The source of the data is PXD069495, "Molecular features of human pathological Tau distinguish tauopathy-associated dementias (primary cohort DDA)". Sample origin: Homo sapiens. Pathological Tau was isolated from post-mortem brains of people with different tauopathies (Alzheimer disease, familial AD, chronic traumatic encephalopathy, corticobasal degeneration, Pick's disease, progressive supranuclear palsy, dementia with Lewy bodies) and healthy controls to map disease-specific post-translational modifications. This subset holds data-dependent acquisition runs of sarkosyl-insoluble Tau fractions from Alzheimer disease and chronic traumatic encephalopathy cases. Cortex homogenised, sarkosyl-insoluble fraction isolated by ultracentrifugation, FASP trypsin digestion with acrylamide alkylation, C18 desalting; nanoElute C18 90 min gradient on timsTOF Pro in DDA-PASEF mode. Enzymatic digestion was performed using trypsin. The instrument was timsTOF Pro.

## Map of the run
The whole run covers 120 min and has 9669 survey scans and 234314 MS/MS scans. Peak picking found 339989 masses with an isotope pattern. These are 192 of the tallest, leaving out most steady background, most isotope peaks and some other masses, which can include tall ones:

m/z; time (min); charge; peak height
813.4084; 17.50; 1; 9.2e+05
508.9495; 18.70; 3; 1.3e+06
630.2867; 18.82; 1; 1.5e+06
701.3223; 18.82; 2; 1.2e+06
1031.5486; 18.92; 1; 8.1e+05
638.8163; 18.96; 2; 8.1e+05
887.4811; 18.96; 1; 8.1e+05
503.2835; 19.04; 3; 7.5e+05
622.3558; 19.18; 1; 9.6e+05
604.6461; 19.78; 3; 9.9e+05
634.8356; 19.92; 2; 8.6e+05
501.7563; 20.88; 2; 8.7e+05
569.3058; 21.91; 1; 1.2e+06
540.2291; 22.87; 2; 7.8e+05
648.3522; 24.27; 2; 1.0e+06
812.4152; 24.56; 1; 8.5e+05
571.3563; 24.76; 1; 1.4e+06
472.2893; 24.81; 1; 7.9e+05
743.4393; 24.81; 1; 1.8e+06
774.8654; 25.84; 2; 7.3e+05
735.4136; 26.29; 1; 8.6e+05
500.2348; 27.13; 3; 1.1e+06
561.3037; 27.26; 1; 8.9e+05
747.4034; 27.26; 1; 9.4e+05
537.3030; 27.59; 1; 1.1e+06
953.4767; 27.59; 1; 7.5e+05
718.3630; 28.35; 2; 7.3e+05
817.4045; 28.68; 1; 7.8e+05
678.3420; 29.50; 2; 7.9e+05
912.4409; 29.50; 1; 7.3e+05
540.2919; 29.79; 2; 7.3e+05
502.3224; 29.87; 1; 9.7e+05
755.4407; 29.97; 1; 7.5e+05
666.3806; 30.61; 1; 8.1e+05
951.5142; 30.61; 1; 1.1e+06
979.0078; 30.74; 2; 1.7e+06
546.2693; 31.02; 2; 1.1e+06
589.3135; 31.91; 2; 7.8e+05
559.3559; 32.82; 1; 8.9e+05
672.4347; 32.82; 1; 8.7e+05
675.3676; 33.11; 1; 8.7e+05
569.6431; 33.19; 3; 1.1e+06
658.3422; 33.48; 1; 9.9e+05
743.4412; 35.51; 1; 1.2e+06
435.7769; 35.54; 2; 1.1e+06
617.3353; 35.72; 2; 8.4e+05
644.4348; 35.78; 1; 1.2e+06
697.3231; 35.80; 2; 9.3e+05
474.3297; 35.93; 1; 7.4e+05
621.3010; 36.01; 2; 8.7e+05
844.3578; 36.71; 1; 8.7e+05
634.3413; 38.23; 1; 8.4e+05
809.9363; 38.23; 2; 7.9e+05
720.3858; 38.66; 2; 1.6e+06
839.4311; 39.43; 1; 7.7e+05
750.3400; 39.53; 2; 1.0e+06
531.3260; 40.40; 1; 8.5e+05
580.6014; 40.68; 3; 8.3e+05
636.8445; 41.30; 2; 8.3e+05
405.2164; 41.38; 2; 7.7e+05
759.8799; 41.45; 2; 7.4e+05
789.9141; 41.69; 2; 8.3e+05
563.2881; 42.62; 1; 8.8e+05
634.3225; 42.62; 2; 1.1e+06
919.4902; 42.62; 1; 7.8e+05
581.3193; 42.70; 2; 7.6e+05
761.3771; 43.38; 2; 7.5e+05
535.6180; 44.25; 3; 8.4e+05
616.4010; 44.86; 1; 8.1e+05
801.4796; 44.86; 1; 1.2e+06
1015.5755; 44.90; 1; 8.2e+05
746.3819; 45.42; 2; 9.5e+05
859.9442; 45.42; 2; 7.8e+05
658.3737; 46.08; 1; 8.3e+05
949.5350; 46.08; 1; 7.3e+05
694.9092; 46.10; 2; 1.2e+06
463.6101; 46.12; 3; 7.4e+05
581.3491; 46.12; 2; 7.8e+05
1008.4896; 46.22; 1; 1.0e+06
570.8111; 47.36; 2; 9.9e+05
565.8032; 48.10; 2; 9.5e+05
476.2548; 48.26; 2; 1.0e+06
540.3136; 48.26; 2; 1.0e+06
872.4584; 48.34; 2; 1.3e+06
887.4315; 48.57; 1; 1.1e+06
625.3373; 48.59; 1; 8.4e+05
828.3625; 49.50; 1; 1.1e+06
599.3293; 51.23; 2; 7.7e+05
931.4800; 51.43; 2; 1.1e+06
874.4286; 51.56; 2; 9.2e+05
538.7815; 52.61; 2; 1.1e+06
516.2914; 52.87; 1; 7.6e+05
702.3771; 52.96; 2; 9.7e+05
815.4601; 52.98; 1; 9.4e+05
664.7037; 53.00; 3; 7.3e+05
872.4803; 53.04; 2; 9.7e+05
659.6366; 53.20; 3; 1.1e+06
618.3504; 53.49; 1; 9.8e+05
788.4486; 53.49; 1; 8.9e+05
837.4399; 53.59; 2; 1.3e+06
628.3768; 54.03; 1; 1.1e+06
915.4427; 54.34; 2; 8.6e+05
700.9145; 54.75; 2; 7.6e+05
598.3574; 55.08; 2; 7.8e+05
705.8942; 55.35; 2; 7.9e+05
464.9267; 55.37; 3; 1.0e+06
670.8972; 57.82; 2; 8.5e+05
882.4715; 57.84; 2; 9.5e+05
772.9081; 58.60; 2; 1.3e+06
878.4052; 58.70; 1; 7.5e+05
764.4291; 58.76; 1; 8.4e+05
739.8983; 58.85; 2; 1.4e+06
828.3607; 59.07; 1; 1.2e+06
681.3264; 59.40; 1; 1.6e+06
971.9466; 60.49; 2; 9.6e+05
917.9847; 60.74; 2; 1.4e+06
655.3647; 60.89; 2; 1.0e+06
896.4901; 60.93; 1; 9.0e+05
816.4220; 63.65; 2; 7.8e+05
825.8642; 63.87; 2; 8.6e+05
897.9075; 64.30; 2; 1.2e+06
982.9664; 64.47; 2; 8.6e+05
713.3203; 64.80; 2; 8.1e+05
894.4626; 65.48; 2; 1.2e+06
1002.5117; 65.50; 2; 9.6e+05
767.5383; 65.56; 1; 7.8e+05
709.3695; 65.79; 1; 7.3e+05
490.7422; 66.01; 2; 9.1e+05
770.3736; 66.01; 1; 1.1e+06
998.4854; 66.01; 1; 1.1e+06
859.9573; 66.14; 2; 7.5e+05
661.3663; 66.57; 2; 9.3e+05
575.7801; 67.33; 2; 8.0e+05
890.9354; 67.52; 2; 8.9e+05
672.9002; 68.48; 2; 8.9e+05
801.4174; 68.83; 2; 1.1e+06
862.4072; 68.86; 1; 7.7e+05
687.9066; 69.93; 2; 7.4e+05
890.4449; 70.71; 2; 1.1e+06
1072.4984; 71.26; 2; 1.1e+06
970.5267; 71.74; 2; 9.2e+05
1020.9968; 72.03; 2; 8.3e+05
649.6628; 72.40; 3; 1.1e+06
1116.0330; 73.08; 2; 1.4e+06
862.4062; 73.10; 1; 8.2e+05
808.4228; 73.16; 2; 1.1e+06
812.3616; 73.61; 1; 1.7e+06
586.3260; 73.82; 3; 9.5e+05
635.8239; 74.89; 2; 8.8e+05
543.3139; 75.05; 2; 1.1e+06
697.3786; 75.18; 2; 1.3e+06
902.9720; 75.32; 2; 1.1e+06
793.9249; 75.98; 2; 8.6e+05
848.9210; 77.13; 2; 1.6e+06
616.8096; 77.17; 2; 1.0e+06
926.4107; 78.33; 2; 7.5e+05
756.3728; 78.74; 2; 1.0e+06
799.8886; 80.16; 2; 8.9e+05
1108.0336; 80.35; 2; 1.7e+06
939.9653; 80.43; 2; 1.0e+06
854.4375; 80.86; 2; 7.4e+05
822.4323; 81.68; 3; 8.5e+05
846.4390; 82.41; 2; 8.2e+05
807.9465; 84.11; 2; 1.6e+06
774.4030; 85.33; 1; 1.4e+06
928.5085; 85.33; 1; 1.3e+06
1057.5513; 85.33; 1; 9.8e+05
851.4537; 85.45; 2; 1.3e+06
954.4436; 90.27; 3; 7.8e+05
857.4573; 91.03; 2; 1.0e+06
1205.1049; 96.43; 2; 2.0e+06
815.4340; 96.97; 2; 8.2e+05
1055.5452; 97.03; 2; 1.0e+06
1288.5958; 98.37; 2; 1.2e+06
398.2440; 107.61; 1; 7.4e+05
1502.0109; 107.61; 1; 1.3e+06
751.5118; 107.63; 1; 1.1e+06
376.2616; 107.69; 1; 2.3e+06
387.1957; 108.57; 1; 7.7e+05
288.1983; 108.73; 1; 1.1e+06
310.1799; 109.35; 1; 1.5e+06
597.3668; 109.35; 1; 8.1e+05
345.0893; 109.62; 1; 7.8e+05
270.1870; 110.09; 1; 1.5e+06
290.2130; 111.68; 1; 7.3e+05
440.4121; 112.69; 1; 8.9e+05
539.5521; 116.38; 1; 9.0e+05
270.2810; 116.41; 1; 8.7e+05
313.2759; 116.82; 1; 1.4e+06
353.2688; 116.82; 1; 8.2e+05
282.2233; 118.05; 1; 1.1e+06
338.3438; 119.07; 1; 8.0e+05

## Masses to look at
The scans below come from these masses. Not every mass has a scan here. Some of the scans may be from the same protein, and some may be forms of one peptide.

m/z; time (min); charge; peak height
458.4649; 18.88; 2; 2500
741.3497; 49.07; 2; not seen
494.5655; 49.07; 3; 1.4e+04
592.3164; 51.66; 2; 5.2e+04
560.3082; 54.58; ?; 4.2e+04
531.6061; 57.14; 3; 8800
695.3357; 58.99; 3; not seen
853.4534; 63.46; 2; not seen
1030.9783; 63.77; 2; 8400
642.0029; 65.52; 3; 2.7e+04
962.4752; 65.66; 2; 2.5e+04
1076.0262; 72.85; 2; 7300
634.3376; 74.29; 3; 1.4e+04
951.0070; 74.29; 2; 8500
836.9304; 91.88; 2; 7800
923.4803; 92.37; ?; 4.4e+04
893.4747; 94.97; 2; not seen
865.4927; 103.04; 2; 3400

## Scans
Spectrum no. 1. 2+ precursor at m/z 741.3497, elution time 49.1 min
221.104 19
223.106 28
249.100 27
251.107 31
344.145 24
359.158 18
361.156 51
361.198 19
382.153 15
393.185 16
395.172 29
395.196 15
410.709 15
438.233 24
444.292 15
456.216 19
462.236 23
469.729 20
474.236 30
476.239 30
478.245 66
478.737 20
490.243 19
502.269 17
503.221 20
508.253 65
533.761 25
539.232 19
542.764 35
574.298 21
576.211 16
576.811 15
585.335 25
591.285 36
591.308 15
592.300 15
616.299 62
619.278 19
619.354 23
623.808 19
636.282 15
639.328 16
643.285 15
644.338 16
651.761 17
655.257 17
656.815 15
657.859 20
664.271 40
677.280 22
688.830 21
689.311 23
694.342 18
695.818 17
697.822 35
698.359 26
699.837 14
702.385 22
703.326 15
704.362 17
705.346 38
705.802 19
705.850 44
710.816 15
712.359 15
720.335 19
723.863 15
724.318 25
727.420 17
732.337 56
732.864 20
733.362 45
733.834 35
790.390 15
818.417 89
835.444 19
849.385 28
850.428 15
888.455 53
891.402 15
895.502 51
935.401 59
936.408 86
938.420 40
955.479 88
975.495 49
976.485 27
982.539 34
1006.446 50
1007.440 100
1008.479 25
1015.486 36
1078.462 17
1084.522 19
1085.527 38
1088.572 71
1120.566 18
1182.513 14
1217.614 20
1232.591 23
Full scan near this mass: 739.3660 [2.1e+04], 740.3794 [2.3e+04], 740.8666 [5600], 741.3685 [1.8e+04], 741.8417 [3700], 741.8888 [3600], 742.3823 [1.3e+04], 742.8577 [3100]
Call: SYFEHNLETWR
Estimated confidence: 98%
Protein: Guanine nucleotide-binding protein-like 1 (GNL1, P36915)
Fragment assignments:
a2 223.106
b2 251.107
y2 361.198
y7-NH3 2+ 469.729
y7 2+ 478.245
y8-H2O 2+ 533.761
y8 2+ 542.764
y4 591.285
y9 2+ 616.299
a5 636.282
b5 664.271
y10-H2O 2+ 688.830
y10-NH3 2+ 689.311
y10 2+ 697.822
y5 704.362
p-H2O 2+ 732.337
y6 818.417
b7 891.402
y7 955.479
y8 1084.522

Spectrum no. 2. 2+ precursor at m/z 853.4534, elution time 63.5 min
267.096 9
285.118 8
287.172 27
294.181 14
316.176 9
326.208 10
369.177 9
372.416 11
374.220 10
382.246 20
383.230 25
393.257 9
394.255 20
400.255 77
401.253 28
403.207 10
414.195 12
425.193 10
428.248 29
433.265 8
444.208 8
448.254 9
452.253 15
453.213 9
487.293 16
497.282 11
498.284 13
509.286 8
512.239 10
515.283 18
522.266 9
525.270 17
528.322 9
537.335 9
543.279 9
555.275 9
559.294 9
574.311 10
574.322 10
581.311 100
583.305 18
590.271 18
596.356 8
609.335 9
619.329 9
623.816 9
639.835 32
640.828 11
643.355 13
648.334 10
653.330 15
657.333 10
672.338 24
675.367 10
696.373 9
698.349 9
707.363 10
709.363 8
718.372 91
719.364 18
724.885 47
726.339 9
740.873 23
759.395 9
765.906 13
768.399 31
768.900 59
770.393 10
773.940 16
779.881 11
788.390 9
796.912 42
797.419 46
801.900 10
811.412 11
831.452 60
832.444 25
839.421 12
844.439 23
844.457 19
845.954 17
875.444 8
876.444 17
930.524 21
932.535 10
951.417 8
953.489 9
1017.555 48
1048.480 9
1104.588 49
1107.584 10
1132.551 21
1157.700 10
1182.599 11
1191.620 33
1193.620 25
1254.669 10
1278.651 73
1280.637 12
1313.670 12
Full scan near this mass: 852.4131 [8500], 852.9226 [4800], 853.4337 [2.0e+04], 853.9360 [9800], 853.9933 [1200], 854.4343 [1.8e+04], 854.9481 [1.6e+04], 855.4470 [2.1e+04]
Call: LGSGISSSSVLHGMVFK
Estimated confidence: 99%
Protein: T-complex protein 1 subunit theta (CCT8, P50990)
Fragment assignments:
y2 294.181
y3 393.257
a5 400.255
b5 428.248
b6-H2O 497.282
y9 2+ 509.286
b6 515.283
y5 581.311
y12 2+ 639.835
b14-H2O 2+ 648.334
b14 2+ 657.333
y13 2+ 696.373
y6 718.372
y14 2+ 724.885
y15-H2O 2+ 759.395
y15 2+ 768.399
y16-NH3 2+ 788.390
y16 2+ 796.912
y16 2+ M+1 797.419
y7 831.452
p-H2O 2+ 844.439
b10 875.444
y8 930.524
y9 1017.555
y10 1104.588
b12-H2O 1107.584
b13 1182.599
y11 1191.620
y12 1278.651
b14 1313.670

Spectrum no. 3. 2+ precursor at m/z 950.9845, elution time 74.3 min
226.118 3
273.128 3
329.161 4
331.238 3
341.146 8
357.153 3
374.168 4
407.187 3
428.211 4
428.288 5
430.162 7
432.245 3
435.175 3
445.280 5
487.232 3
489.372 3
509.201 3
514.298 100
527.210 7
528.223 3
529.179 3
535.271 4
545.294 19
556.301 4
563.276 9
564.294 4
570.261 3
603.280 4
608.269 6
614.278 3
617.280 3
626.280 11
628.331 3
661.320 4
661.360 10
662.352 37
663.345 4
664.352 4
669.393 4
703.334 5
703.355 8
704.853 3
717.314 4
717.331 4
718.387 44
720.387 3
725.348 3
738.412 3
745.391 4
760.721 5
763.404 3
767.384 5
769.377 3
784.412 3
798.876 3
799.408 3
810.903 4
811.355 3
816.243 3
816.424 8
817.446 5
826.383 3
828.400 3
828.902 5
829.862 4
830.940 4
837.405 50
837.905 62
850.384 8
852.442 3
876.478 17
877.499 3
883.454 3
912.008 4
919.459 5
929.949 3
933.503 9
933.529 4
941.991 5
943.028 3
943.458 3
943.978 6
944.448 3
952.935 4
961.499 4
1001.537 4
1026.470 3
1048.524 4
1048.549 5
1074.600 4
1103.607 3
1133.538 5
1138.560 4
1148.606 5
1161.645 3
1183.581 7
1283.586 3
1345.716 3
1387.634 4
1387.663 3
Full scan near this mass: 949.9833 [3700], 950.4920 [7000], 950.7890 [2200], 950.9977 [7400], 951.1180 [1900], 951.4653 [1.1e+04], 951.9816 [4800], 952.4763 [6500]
Call: YKDGVVTIGC[Trioxidation]VGFPNVGK
Estimated confidence: 90%
Protein: Guanine nucleotide-binding protein-like 1 (GNL1, P36915)
Fragment assignments:
b3 407.187
y5 514.298
b5 563.276
y13-NH3 2+ 661.320
y6 661.360
b6 662.352
y7 718.387
b7-H2O 745.391
b7 763.404
y8 817.446
b8 876.478
b9 933.503
p-H2O 2+ 941.991
y11 1138.560
b11 1183.581
b13 1387.663

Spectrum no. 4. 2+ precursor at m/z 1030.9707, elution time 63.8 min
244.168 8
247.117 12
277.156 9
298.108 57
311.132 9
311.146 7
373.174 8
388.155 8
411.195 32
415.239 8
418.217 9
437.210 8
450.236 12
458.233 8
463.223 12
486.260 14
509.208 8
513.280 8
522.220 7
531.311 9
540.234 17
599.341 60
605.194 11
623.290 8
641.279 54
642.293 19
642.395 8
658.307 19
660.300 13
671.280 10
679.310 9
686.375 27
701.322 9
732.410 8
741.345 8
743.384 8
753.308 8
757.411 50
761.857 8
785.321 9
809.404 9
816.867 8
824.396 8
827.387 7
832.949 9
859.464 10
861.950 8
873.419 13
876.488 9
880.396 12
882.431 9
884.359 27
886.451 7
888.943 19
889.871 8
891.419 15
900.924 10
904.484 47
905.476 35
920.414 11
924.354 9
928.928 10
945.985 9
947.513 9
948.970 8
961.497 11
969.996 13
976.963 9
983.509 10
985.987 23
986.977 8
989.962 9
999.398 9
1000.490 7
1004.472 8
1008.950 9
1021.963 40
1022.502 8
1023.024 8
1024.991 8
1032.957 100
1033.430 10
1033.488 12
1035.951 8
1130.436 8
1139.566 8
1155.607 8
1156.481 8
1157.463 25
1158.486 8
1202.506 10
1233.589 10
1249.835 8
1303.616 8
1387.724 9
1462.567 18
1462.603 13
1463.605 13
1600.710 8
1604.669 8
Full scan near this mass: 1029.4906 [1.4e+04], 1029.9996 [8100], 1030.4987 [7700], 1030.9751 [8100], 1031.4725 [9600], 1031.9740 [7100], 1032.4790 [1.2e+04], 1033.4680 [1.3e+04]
Call: KEDLISAFGTDDQTEIC[Trioxidation]K
Estimated confidence: 85%
Lower-ranked matches: something else - 15%
Protein: Ribosome maturation protein SBDS (SBDS, Q9Y3A5)
Fragment assignments:
y2 298.108
b3 373.174
y3 411.195
b4 486.260
y4-H2O 522.220
y4 540.234
b5 599.341
y5 641.279
b6 686.375
b7 757.411
b15-H2O 2+ 816.867
b16-H2O 2+ 873.419
a8 876.488
b16 2+ 882.431
y7 884.359
b8-H2O 886.451
b8 904.484
b9 961.497
y8 999.398
p-H2O 2+ 1021.963
y10 1157.463
y13 1462.603
y13 M+1 1463.605

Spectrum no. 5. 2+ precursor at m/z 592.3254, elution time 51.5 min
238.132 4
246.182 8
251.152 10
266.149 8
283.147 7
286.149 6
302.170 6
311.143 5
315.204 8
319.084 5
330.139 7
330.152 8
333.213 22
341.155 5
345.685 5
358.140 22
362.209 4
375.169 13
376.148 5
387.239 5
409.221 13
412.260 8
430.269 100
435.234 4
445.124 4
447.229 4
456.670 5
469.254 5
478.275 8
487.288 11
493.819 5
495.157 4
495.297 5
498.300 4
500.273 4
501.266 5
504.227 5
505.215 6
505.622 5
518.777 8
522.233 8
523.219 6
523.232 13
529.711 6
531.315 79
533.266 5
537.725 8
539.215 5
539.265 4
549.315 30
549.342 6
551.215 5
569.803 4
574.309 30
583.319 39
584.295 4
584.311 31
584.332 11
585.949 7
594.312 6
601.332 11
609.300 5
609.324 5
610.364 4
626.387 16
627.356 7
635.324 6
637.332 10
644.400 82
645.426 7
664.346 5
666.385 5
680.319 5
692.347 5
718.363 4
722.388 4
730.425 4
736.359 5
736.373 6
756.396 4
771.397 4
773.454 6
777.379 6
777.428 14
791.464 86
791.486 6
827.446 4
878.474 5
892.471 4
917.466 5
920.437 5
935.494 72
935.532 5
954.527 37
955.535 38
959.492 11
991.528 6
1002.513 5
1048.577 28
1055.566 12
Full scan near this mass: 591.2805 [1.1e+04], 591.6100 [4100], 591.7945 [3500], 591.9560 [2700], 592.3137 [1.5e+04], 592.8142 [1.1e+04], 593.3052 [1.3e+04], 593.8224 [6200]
Call: QTYFLTPSVK
Estimated confidence: 99%
Protein: Guanine nucleotide-binding protein-like 1 (GNL1, P36915)
Fragment assignments:
y2 246.182
y3-H2O 315.204
y3 333.213
int FLT 362.209
b3-H2O 375.169
b3-NH3 376.148
y4-H2O 412.260
y4 430.269
y8-NH3 2+ 469.254
b4-H2O 522.233
b4-NH3 523.219
y5 531.315
p-H2O 2+ 583.319
y6-H2O 626.387
b5-H2O 635.324
y6 644.400
b6-H2O 736.373
y7-H2O 773.454
y7 791.464
b8-H2O 920.437
y8 954.527
y8 M+1 955.535
y9 1055.566

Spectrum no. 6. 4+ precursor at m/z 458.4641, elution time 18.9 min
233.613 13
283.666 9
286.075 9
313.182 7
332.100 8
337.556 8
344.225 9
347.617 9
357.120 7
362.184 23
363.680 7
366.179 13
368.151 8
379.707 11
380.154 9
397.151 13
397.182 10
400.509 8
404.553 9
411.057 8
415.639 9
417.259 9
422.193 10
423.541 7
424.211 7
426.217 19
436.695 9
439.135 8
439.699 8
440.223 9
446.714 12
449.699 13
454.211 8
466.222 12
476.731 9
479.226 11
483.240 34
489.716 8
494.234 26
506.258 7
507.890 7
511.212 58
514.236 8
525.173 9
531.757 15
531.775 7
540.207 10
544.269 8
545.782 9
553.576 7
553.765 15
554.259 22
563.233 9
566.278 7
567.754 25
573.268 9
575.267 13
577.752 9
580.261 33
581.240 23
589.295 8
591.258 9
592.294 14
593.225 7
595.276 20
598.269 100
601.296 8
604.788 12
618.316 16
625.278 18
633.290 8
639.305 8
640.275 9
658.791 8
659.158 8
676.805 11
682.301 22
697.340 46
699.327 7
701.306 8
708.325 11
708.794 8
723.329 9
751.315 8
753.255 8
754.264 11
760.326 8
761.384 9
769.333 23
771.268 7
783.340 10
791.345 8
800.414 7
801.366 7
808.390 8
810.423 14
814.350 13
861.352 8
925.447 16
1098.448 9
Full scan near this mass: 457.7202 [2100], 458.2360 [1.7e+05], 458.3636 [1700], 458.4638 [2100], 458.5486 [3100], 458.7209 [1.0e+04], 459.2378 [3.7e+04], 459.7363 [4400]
Call: none found

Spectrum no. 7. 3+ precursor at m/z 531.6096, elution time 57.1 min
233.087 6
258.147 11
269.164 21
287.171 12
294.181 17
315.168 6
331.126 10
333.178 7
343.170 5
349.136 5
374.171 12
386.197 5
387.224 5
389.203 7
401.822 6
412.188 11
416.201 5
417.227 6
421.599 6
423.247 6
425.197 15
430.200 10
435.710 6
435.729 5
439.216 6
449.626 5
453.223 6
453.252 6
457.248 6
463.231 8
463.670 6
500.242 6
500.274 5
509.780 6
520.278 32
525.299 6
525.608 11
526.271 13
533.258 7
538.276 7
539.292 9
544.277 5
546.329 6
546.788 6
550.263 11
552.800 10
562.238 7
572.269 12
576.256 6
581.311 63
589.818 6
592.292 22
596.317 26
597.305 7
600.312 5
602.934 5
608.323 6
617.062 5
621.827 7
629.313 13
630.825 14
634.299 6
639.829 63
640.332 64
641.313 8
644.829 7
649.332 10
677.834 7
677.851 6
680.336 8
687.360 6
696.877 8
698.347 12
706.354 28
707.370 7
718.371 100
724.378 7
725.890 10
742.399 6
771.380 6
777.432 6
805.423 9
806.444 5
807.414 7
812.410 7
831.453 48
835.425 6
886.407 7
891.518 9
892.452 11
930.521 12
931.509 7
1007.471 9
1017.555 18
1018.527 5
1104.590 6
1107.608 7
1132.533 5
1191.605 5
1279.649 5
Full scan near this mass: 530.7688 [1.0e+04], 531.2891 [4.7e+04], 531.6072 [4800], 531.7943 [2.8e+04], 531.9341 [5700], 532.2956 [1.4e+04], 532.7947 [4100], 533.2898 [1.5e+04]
Compared with scan 2, the neutral mass is about 113.09 Da lighter. Recurring here: scan 2's y5, y6, y7, y8, y9, y10, y11 and y12 2+. Moved by the same mass: scan 2's b5 to 315.168 (b4 here).
Call: GSGISSSSVLHGMVFK
Estimated confidence: 99%
Protein: T-complex protein 1 subunit theta (CCT8, P50990)
Fragment assignments:
int SGI 258.147
a4 287.171
y2 294.181
b4 315.168
int SSSS 349.136
int SSVL 387.224
int HGMV 425.197
y8-NH3 2+ 457.248
y9-H2O 2+ 500.274
p-H2O 3+ 525.608
y10-NH3 2+ 544.277
y10 2+ 552.800
b7 576.256
y5 581.311
y11 2+ 596.317
y12-H2O 2+ 630.825
y12 2+ 639.829
y12 2+ M+1 640.332
b14-H2O 2+ 641.313
y13-H2O 2+ 687.360
y6 718.371
y7 831.453
y8 930.521
y9 1017.555
y10 1104.590
y11 1191.605

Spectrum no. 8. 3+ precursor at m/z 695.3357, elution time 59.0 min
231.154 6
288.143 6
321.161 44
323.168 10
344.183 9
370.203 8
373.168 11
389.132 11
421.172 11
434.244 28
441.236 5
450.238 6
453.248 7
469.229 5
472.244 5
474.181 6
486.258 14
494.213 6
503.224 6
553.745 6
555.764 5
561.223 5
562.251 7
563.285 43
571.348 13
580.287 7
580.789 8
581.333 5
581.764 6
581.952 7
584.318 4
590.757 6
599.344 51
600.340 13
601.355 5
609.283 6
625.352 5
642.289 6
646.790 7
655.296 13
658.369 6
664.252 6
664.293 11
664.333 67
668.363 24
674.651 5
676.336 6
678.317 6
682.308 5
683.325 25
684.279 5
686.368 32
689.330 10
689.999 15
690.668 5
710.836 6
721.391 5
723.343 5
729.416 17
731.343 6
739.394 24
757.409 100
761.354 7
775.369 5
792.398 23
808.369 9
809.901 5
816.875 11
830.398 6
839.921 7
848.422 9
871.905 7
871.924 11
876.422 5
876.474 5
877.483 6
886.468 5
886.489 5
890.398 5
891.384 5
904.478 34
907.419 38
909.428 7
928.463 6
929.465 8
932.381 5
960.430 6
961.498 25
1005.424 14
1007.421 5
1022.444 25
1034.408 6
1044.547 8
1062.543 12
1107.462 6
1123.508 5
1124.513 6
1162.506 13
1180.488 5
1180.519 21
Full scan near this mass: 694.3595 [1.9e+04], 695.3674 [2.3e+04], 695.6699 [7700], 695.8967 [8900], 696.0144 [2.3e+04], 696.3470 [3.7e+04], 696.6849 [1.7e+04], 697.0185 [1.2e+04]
Relative to scan 4, this peptide measures about 23.06 Da heavier. Recurring here: scan 4's b3, b4, b5, b6, b7, b8 and b9. Moved by the same mass: scan 4's y2 to 321.161, y3 to 434.244, y4 to 563.285, y5 to 664.333, y7 to 907.419.
Call: KEDLISAFGTDDQTEIC[Propionamide]K
Estimated confidence: 99%
Protein: Ribosome maturation protein SBDS (SBDS, Q9Y3A5)
Fragment assignments:
y2 321.161
int TEI 344.183
b7-H2O 2+ 370.203
b3 373.168
int GTDD 389.132
int FGTD 421.172
y3 434.244
b4-NH3 469.229
b9-H2O 2+ 472.244
int DQTE 474.181
b4 486.258
y9-NH3 2+ 553.745
y9 2+ 562.251
y4 563.285
a5 571.348
b11-H2O 2+ 580.287
b11-H2O 2+ M+1 580.789
b5-H2O 581.333
y10-H2O 2+ 581.764
y10 2+ 590.757
b5 599.344
y11-H2O 2+ 655.296
y11 2+ 664.293
y5 664.333
b6-H2O 668.363
b6 686.368
p-H2O 3+ 689.330
b13 2+ 710.836
a7 729.416
b7-H2O 739.394
b7 757.409
b14 2+ 761.354
y6-NH3 775.369
y6 792.398
b15-H2O 2+ 816.875
b8-H2O 886.468
y7-NH3 890.398
b8 904.478
y7 907.419
b17-H2O 2+ 960.430
b9 961.498
y8-NH3 1005.424
y8 1022.444
b10-H2O 1044.547
b10 1062.543
y9 1123.508
y9 M+1 1124.513
y10-H2O 1162.506
y10 1180.519

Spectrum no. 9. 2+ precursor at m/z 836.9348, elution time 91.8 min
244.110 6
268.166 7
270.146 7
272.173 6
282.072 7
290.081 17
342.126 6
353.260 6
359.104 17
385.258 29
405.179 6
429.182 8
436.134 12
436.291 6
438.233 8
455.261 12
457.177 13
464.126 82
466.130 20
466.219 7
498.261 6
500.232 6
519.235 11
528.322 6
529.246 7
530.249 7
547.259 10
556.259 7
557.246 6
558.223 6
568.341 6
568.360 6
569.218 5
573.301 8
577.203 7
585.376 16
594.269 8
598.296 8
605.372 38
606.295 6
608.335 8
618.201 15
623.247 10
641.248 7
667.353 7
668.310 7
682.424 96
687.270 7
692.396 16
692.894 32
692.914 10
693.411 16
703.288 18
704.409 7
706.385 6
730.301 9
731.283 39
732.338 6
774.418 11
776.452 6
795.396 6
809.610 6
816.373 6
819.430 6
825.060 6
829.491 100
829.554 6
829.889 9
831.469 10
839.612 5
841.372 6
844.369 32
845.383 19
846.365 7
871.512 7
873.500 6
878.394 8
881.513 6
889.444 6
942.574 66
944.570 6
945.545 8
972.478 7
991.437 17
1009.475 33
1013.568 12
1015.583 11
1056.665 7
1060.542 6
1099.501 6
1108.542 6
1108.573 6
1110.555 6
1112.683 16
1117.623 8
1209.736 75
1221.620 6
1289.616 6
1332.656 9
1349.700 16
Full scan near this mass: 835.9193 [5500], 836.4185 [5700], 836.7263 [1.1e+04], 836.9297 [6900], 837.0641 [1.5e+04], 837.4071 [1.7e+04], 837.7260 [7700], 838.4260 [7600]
Call: C[Propionamide]DC[Propionamide]PGLIFPSLLPR
Estimated confidence: 99%
Protein: Guanine nucleotide-binding protein-like 1 (GNL1, P36915)
Fragment assignments:
int PGL 268.166
y2 272.173
b2 290.081
y3 385.258
a3 436.134
b3 464.126
y5-NH3 568.341
y5 585.376
y11 2+ 605.372
b5 618.201
y6 682.424
y12 2+ 692.396
a6 703.288
b6 731.283
a7 816.373
y7 829.491
b7 844.369
y8 942.574
b8 991.437
y10 1112.683
y11 1209.736

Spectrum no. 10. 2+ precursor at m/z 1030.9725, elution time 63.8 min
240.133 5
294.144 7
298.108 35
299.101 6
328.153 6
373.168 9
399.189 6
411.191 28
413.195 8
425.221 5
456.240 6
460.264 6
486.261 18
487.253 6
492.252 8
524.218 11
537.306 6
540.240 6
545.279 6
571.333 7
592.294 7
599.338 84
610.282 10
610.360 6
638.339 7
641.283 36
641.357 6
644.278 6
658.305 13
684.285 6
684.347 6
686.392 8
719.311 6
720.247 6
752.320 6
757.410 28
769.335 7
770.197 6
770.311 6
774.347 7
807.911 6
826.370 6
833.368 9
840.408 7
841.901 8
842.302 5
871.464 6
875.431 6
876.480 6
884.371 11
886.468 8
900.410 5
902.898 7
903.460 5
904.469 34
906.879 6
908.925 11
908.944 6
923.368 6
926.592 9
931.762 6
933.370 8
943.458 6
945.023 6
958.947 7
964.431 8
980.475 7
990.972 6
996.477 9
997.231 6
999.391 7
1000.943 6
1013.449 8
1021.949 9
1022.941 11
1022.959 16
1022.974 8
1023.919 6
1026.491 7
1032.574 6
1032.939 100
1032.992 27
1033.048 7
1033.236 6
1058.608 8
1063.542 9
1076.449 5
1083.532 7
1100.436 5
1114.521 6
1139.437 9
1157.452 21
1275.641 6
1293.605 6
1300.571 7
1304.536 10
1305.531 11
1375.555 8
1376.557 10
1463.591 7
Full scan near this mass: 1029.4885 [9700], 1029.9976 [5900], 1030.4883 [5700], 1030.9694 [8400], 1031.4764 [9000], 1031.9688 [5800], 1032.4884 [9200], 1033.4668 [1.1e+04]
Same precursor as scan 4 and at about the same time. Recurring here: that scan's b8, y2, y3, y4, y5, y7, y8 and y10.
Call: KEDLISAFGTDDQTEIC[Trioxidation]K
Estimated confidence: 90%
Protein: Ribosome maturation protein SBDS (SBDS, Q9Y3A5)
Fragment assignments:
b2-H2O 240.133
y2 298.108
b3 373.168
y3 411.191
b4 486.261
y4 540.240
b5 599.338
y5 641.283
y6-NH3 752.320
b7 757.410
y6 769.335
a8 876.480
y7 884.371
b8-H2O 886.468
b8 904.469
y8 999.391
p-H2O 2+ 1021.949
y9 1100.436
y10-H2O 1139.437
y10 1157.452
y11 1304.536
y11 M+1 1305.531
y12 1375.555
y12 M+1 1376.557

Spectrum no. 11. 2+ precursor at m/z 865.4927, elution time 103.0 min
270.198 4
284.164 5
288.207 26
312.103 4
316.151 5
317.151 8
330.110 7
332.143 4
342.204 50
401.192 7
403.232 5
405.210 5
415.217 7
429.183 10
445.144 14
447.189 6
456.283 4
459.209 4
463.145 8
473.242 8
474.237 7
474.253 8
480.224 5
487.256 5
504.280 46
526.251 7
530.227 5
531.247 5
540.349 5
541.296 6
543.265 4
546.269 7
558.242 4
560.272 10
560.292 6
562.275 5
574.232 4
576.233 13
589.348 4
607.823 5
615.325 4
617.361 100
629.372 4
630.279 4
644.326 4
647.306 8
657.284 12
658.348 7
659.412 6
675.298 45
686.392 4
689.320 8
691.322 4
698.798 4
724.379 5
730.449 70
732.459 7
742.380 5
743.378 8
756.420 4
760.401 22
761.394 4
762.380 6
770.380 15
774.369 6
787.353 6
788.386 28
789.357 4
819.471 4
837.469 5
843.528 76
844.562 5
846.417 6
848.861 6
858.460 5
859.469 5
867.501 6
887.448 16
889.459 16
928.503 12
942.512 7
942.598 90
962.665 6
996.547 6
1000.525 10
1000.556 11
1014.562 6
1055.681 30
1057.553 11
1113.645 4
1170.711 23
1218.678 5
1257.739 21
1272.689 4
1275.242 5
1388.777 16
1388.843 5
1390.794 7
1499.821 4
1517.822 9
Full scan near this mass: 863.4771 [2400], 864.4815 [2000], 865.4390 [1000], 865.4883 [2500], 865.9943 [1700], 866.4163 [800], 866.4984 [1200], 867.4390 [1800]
Call: VLEMSDIVLLITDIR
Estimated confidence: 99%
Protein: Guanine nucleotide-binding protein-like 1 (GNL1, P36915)
Fragment assignments:
y2 288.207
int SDI 316.151
b3 342.204
y3 403.232
int SDIV 415.217
int MSDI 447.189
int EMSD 463.145
b4 473.242
y4-NH3 487.256
y4 504.280
b5 560.272
y5 617.361
y11 2+ 629.372
a6 647.306
b6-H2O 657.284
b6 675.298
y12-NH3 2+ 686.392
y6 730.449
b7-H2O 770.380
b7 788.386
y7 843.528
b8 887.448
y8 942.598
b9 1000.525
y9 1055.681
y10 1170.711
y11 1257.739
y12 1388.777
y13-H2O 1499.821
y13 1517.822

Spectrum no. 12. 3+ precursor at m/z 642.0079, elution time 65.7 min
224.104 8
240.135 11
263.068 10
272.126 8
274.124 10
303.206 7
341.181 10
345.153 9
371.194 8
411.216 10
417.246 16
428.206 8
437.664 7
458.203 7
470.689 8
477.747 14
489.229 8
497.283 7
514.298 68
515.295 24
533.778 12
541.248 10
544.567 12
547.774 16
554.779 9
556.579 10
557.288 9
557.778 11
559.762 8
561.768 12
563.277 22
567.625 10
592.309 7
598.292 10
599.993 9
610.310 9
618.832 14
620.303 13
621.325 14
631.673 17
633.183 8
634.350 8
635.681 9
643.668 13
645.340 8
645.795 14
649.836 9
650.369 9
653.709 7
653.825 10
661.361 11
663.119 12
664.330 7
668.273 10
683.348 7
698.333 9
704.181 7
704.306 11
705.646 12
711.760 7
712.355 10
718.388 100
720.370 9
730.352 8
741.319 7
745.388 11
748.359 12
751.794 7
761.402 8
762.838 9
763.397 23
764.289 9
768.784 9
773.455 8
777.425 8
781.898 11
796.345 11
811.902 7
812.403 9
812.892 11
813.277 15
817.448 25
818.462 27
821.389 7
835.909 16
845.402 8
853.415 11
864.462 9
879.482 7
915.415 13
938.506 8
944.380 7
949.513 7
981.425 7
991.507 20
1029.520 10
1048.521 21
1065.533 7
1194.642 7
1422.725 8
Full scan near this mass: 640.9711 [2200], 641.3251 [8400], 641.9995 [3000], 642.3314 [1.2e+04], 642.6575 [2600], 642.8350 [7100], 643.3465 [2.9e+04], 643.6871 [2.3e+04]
Relative to scan 3, the neutral mass is about 23.05 Da heavier. Shared peaks include scan 3's b5, b7, y5, y6, y7 and y8.
Call: YKDGVVTIGC[Propionamide]VGFPNVGK
Estimated confidence: 99%
Protein: Guanine nucleotide-binding protein-like 1 (GNL1, P36915)
Fragment assignments:
int DGV 272.126
y3 303.206
int DGVV 371.194
y4 417.246
y5 514.298
b5 563.277
y6 661.361
y7 718.388
b7-H2O 745.388
b7 763.397
y8 817.448
y9 991.507
y10 1048.521

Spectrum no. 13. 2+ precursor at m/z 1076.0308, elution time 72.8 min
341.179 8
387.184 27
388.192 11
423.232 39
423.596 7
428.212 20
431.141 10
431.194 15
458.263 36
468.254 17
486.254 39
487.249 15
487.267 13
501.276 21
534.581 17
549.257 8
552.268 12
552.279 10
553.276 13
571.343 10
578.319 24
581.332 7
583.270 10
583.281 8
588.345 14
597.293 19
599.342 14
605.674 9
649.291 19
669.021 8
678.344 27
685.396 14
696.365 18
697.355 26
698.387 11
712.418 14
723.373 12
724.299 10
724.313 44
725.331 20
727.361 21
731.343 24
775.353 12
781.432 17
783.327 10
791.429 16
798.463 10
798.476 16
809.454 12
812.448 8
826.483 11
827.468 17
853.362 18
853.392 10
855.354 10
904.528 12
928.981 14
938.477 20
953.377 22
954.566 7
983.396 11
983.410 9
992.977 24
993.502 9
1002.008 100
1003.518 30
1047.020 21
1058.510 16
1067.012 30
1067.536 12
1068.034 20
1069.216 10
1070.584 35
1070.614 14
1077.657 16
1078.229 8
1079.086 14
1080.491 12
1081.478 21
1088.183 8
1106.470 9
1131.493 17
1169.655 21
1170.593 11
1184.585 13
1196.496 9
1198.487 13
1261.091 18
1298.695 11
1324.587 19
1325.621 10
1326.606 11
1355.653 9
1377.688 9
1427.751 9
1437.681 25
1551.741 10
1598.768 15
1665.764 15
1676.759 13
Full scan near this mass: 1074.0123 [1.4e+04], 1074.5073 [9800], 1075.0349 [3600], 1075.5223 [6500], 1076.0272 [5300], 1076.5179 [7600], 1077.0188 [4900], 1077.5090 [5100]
Call: GSLEVLN[Deamidated]LKDVEEGDEKFE
Estimated confidence: 75%
Lower-ranked matches: GSLEVLNLKDVEEGDEKFE with an M+1 precursor - 20%
Protein: Ribosome maturation protein SBDS (SBDS, Q9Y3A5)
Fragment assignments (first sequence):
b4 387.184
int EEGD 431.141
a5 458.263
b5-H2O 468.254
b5 486.254
y4 552.268
b6-H2O 581.332
b6 599.342
y5-H2O 649.291
b7-H2O 696.365
y6 724.313
b8-H2O 809.454
y7 853.362
b18-H2O 2+ 993.502
p-H2O 2+ 1067.012
b10 1070.584
y9 1081.478
b11 1169.655
y10 1196.496
b12 1298.695
y11 1324.587
b13 1427.751
y12 1437.681
y14 1665.764

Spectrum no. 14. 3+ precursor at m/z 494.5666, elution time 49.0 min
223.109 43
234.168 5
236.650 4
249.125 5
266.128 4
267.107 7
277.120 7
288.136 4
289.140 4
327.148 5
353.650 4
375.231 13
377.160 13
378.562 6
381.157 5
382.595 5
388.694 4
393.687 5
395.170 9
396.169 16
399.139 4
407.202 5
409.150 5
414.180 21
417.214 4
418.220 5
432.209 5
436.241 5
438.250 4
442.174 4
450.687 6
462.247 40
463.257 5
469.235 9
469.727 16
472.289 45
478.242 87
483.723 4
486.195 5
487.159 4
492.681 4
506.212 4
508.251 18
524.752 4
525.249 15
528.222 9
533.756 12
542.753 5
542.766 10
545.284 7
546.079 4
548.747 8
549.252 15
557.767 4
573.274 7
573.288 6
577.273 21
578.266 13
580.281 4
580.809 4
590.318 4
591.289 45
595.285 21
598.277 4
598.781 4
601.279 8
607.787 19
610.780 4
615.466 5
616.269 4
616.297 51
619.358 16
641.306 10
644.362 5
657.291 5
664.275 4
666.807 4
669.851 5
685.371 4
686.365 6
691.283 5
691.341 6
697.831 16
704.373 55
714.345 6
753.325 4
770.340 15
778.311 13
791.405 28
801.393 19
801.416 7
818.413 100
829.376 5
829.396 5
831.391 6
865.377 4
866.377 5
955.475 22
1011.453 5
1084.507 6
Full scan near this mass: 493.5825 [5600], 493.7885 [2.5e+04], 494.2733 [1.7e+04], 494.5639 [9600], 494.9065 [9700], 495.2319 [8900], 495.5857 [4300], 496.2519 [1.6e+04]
Same neutral mass as scan 1, at another charge and at about the same time. Recurring here: that scan's y5, y6, y7, y7 2+, y8, y8 2+, y9 2+ and y10 2+.
Call: SYFEHNLETWR
Estimated confidence: 99%
Protein: Guanine nucleotide-binding protein-like 1 (GNL1, P36915)
Fragment assignments:
a2 223.109
int FE-CO 249.125
int EH 267.107
int FE 277.120
int TW 288.136
int FEH-H2O 396.169
int FEH 414.180
y3 462.247
y7-H2O 2+ 469.235
y7-NH3 2+ 469.727
y7 2+ 478.242
int FEHN 528.222
y8-H2O 2+ 533.756
y8 2+ 542.766
y4-H2O 573.274
y4 591.289
y9-NH3 2+ 607.787
y9 2+ 616.297
b5 664.275
y5-H2O 686.365
y10 2+ 697.831
y5 704.373
b6 778.311
y6-NH3 801.393
y6 818.413
y7 955.475
y8 1084.507

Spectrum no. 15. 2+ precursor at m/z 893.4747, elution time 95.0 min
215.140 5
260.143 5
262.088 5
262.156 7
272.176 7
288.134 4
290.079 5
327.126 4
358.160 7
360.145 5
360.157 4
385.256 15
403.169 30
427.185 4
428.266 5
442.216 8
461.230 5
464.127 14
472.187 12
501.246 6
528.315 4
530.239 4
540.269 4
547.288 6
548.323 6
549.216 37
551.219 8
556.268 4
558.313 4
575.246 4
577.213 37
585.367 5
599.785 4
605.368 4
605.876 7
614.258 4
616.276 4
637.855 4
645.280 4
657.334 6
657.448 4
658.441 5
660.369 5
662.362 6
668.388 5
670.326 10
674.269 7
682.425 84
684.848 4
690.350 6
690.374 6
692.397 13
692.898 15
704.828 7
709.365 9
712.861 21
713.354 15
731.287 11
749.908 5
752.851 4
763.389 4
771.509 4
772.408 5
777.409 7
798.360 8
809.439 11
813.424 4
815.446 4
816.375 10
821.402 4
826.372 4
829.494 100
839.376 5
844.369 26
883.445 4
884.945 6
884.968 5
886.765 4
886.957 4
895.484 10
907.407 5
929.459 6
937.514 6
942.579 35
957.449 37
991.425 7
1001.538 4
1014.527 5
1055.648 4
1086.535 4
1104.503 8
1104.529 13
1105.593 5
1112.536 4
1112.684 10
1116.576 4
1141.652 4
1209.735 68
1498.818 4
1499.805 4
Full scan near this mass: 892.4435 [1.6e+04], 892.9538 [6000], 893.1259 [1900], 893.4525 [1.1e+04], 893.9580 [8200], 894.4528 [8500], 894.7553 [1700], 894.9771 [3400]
Compared with scan 9, the neutral mass is about 113.08 Da heavier. Recurring here: scan 9's y5, y6, y7, y8, y10, y11, y11 2+ and y12 2+. Moved by the same mass: that scan's b2 to 403.169 (b3 here), b3 to 577.213 (b4 here), b5 to 731.287 (b6 here), b6 to 844.369 (b7 here), b7 to 957.449 (b8 here).
Call: LC[Propionamide]DC[Propionamide]PGLIFPSLLPR
Estimated confidence: 99%
Protein: Guanine nucleotide-binding protein-like 1 (GNL1, P36915)
Fragment assignments:
a2 260.143
int C[Propionamide]D-CO 262.088
y2 272.176
b2 288.134
int C[Propionamide]D 290.079
y3 385.256
b3 403.169
int C[Propionamide]PGL 442.216
int C[Propionamide]DC[Propionamide] 464.127
int PGLIF 528.315
a4 549.216
b4 577.213
y5 585.367
y11 2+ 605.368
b5 674.269
y6 682.425
y12 2+ 692.397
y12 2+ M+1 692.898
b6 731.287
y13 2+ 749.908
a7 816.375
y7 829.494
b7 844.369
p-NH3 2+ 884.968
a8 929.459
y8 942.579
b8 957.449
b9 1104.529
y10 1112.684
y11 1209.735
y13 1498.818

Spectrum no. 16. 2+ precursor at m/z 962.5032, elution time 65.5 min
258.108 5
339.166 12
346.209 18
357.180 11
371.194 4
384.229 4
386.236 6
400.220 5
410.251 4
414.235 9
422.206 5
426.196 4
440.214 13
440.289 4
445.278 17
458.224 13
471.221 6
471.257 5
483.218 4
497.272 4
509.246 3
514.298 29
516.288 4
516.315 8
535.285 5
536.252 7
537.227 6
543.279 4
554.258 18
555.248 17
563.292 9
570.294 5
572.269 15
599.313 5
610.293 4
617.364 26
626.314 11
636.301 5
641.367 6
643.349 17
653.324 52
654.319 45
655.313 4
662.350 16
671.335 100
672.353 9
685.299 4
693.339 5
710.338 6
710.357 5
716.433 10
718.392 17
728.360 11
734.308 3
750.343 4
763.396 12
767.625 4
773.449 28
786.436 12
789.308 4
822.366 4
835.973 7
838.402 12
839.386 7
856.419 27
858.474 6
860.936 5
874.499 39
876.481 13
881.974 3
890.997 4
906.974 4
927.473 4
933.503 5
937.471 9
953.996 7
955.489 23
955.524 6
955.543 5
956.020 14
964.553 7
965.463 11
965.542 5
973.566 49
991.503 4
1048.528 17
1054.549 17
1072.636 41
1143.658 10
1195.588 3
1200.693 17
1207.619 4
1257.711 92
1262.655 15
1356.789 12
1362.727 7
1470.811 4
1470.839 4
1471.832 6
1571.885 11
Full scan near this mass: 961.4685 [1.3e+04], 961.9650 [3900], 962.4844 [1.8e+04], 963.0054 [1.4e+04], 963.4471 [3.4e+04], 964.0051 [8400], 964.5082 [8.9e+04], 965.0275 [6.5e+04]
Same neutral mass as scan 12, at another charge and at about the same time. The peaks in common include that scan's b7, y5, y7, y9 and y10.
Call: YKDGVVTIGC[Propionamide]VGFPNVGK
Estimated confidence: 90%
Protein: Guanine nucleotide-binding protein-like 1 (GNL1, P36915)
Fragment assignments:
y4-NH3 400.220
y5-NH3 497.272
y5 514.298
b6 662.350
y7 718.392
b7 763.396
b8-H2O 858.474
b16 2+ 860.936
b8 876.481
b9 933.503
p-NH3 2+ 953.996
y9 991.503
y10 1048.528
y12 1262.655

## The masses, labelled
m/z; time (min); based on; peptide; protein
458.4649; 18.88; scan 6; unknown; -
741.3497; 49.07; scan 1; SYFEHNLETWR; GNL1
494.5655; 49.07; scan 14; SYFEHNLETWR; GNL1
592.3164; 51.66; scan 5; QTYFLTPSVK; GNL1
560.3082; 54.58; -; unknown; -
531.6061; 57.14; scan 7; GSGISSSSVLHGMVFK; CCT8
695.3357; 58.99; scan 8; KEDLISAFGTDDQTEIC[Propionamide]K; SBDS
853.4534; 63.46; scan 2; LGSGISSSSVLHGMVFK; CCT8
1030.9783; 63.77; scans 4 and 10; KEDLISAFGTDDQTEIC[Trioxidation]K; SBDS
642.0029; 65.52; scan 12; YKDGVVTIGC[Propionamide]VGFPNVGK; GNL1
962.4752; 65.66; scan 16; YKDGVVTIGC[Propionamide]VGFPNVGK; GNL1
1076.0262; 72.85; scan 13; GSLEVLN[Deamidated]LKDVEEGDEKFE (uncertain); SBDS
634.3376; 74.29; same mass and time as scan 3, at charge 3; YKDGVVTIGC[Trioxidation]VGFPNVGK; GNL1
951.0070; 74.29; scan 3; YKDGVVTIGC[Trioxidation]VGFPNVGK; GNL1
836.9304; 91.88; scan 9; C[Propionamide]DC[Propionamide]PGLIFPSLLPR; GNL1
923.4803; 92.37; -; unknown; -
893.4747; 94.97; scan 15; LC[Propionamide]DC[Propionamide]PGLIFPSLLPR; GNL1
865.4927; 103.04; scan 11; VLEMSDIVLLITDIR; GNL1

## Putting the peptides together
- Scans 1, 3, 5, 9, 11, 12, 14, 15 and 16: 6 peptides of Guanine nucleotide-binding protein-like 1 (GNL1, P36915). These scans cover residues 169-179, 184-198, 356-373 and 399-423 of its 607 residues.
- Scans 2 and 7: 2 peptides of T-complex protein 1 subunit theta (CCT8, P50990). These scans cover residues 208-224 of its 548 residues.
- Scans 4, 8, 10 and 13: 2 peptides of Ribosome maturation protein SBDS (SBDS, Q9Y3A5). These scans cover residues 68-85 and 232-250 of its 250 residues.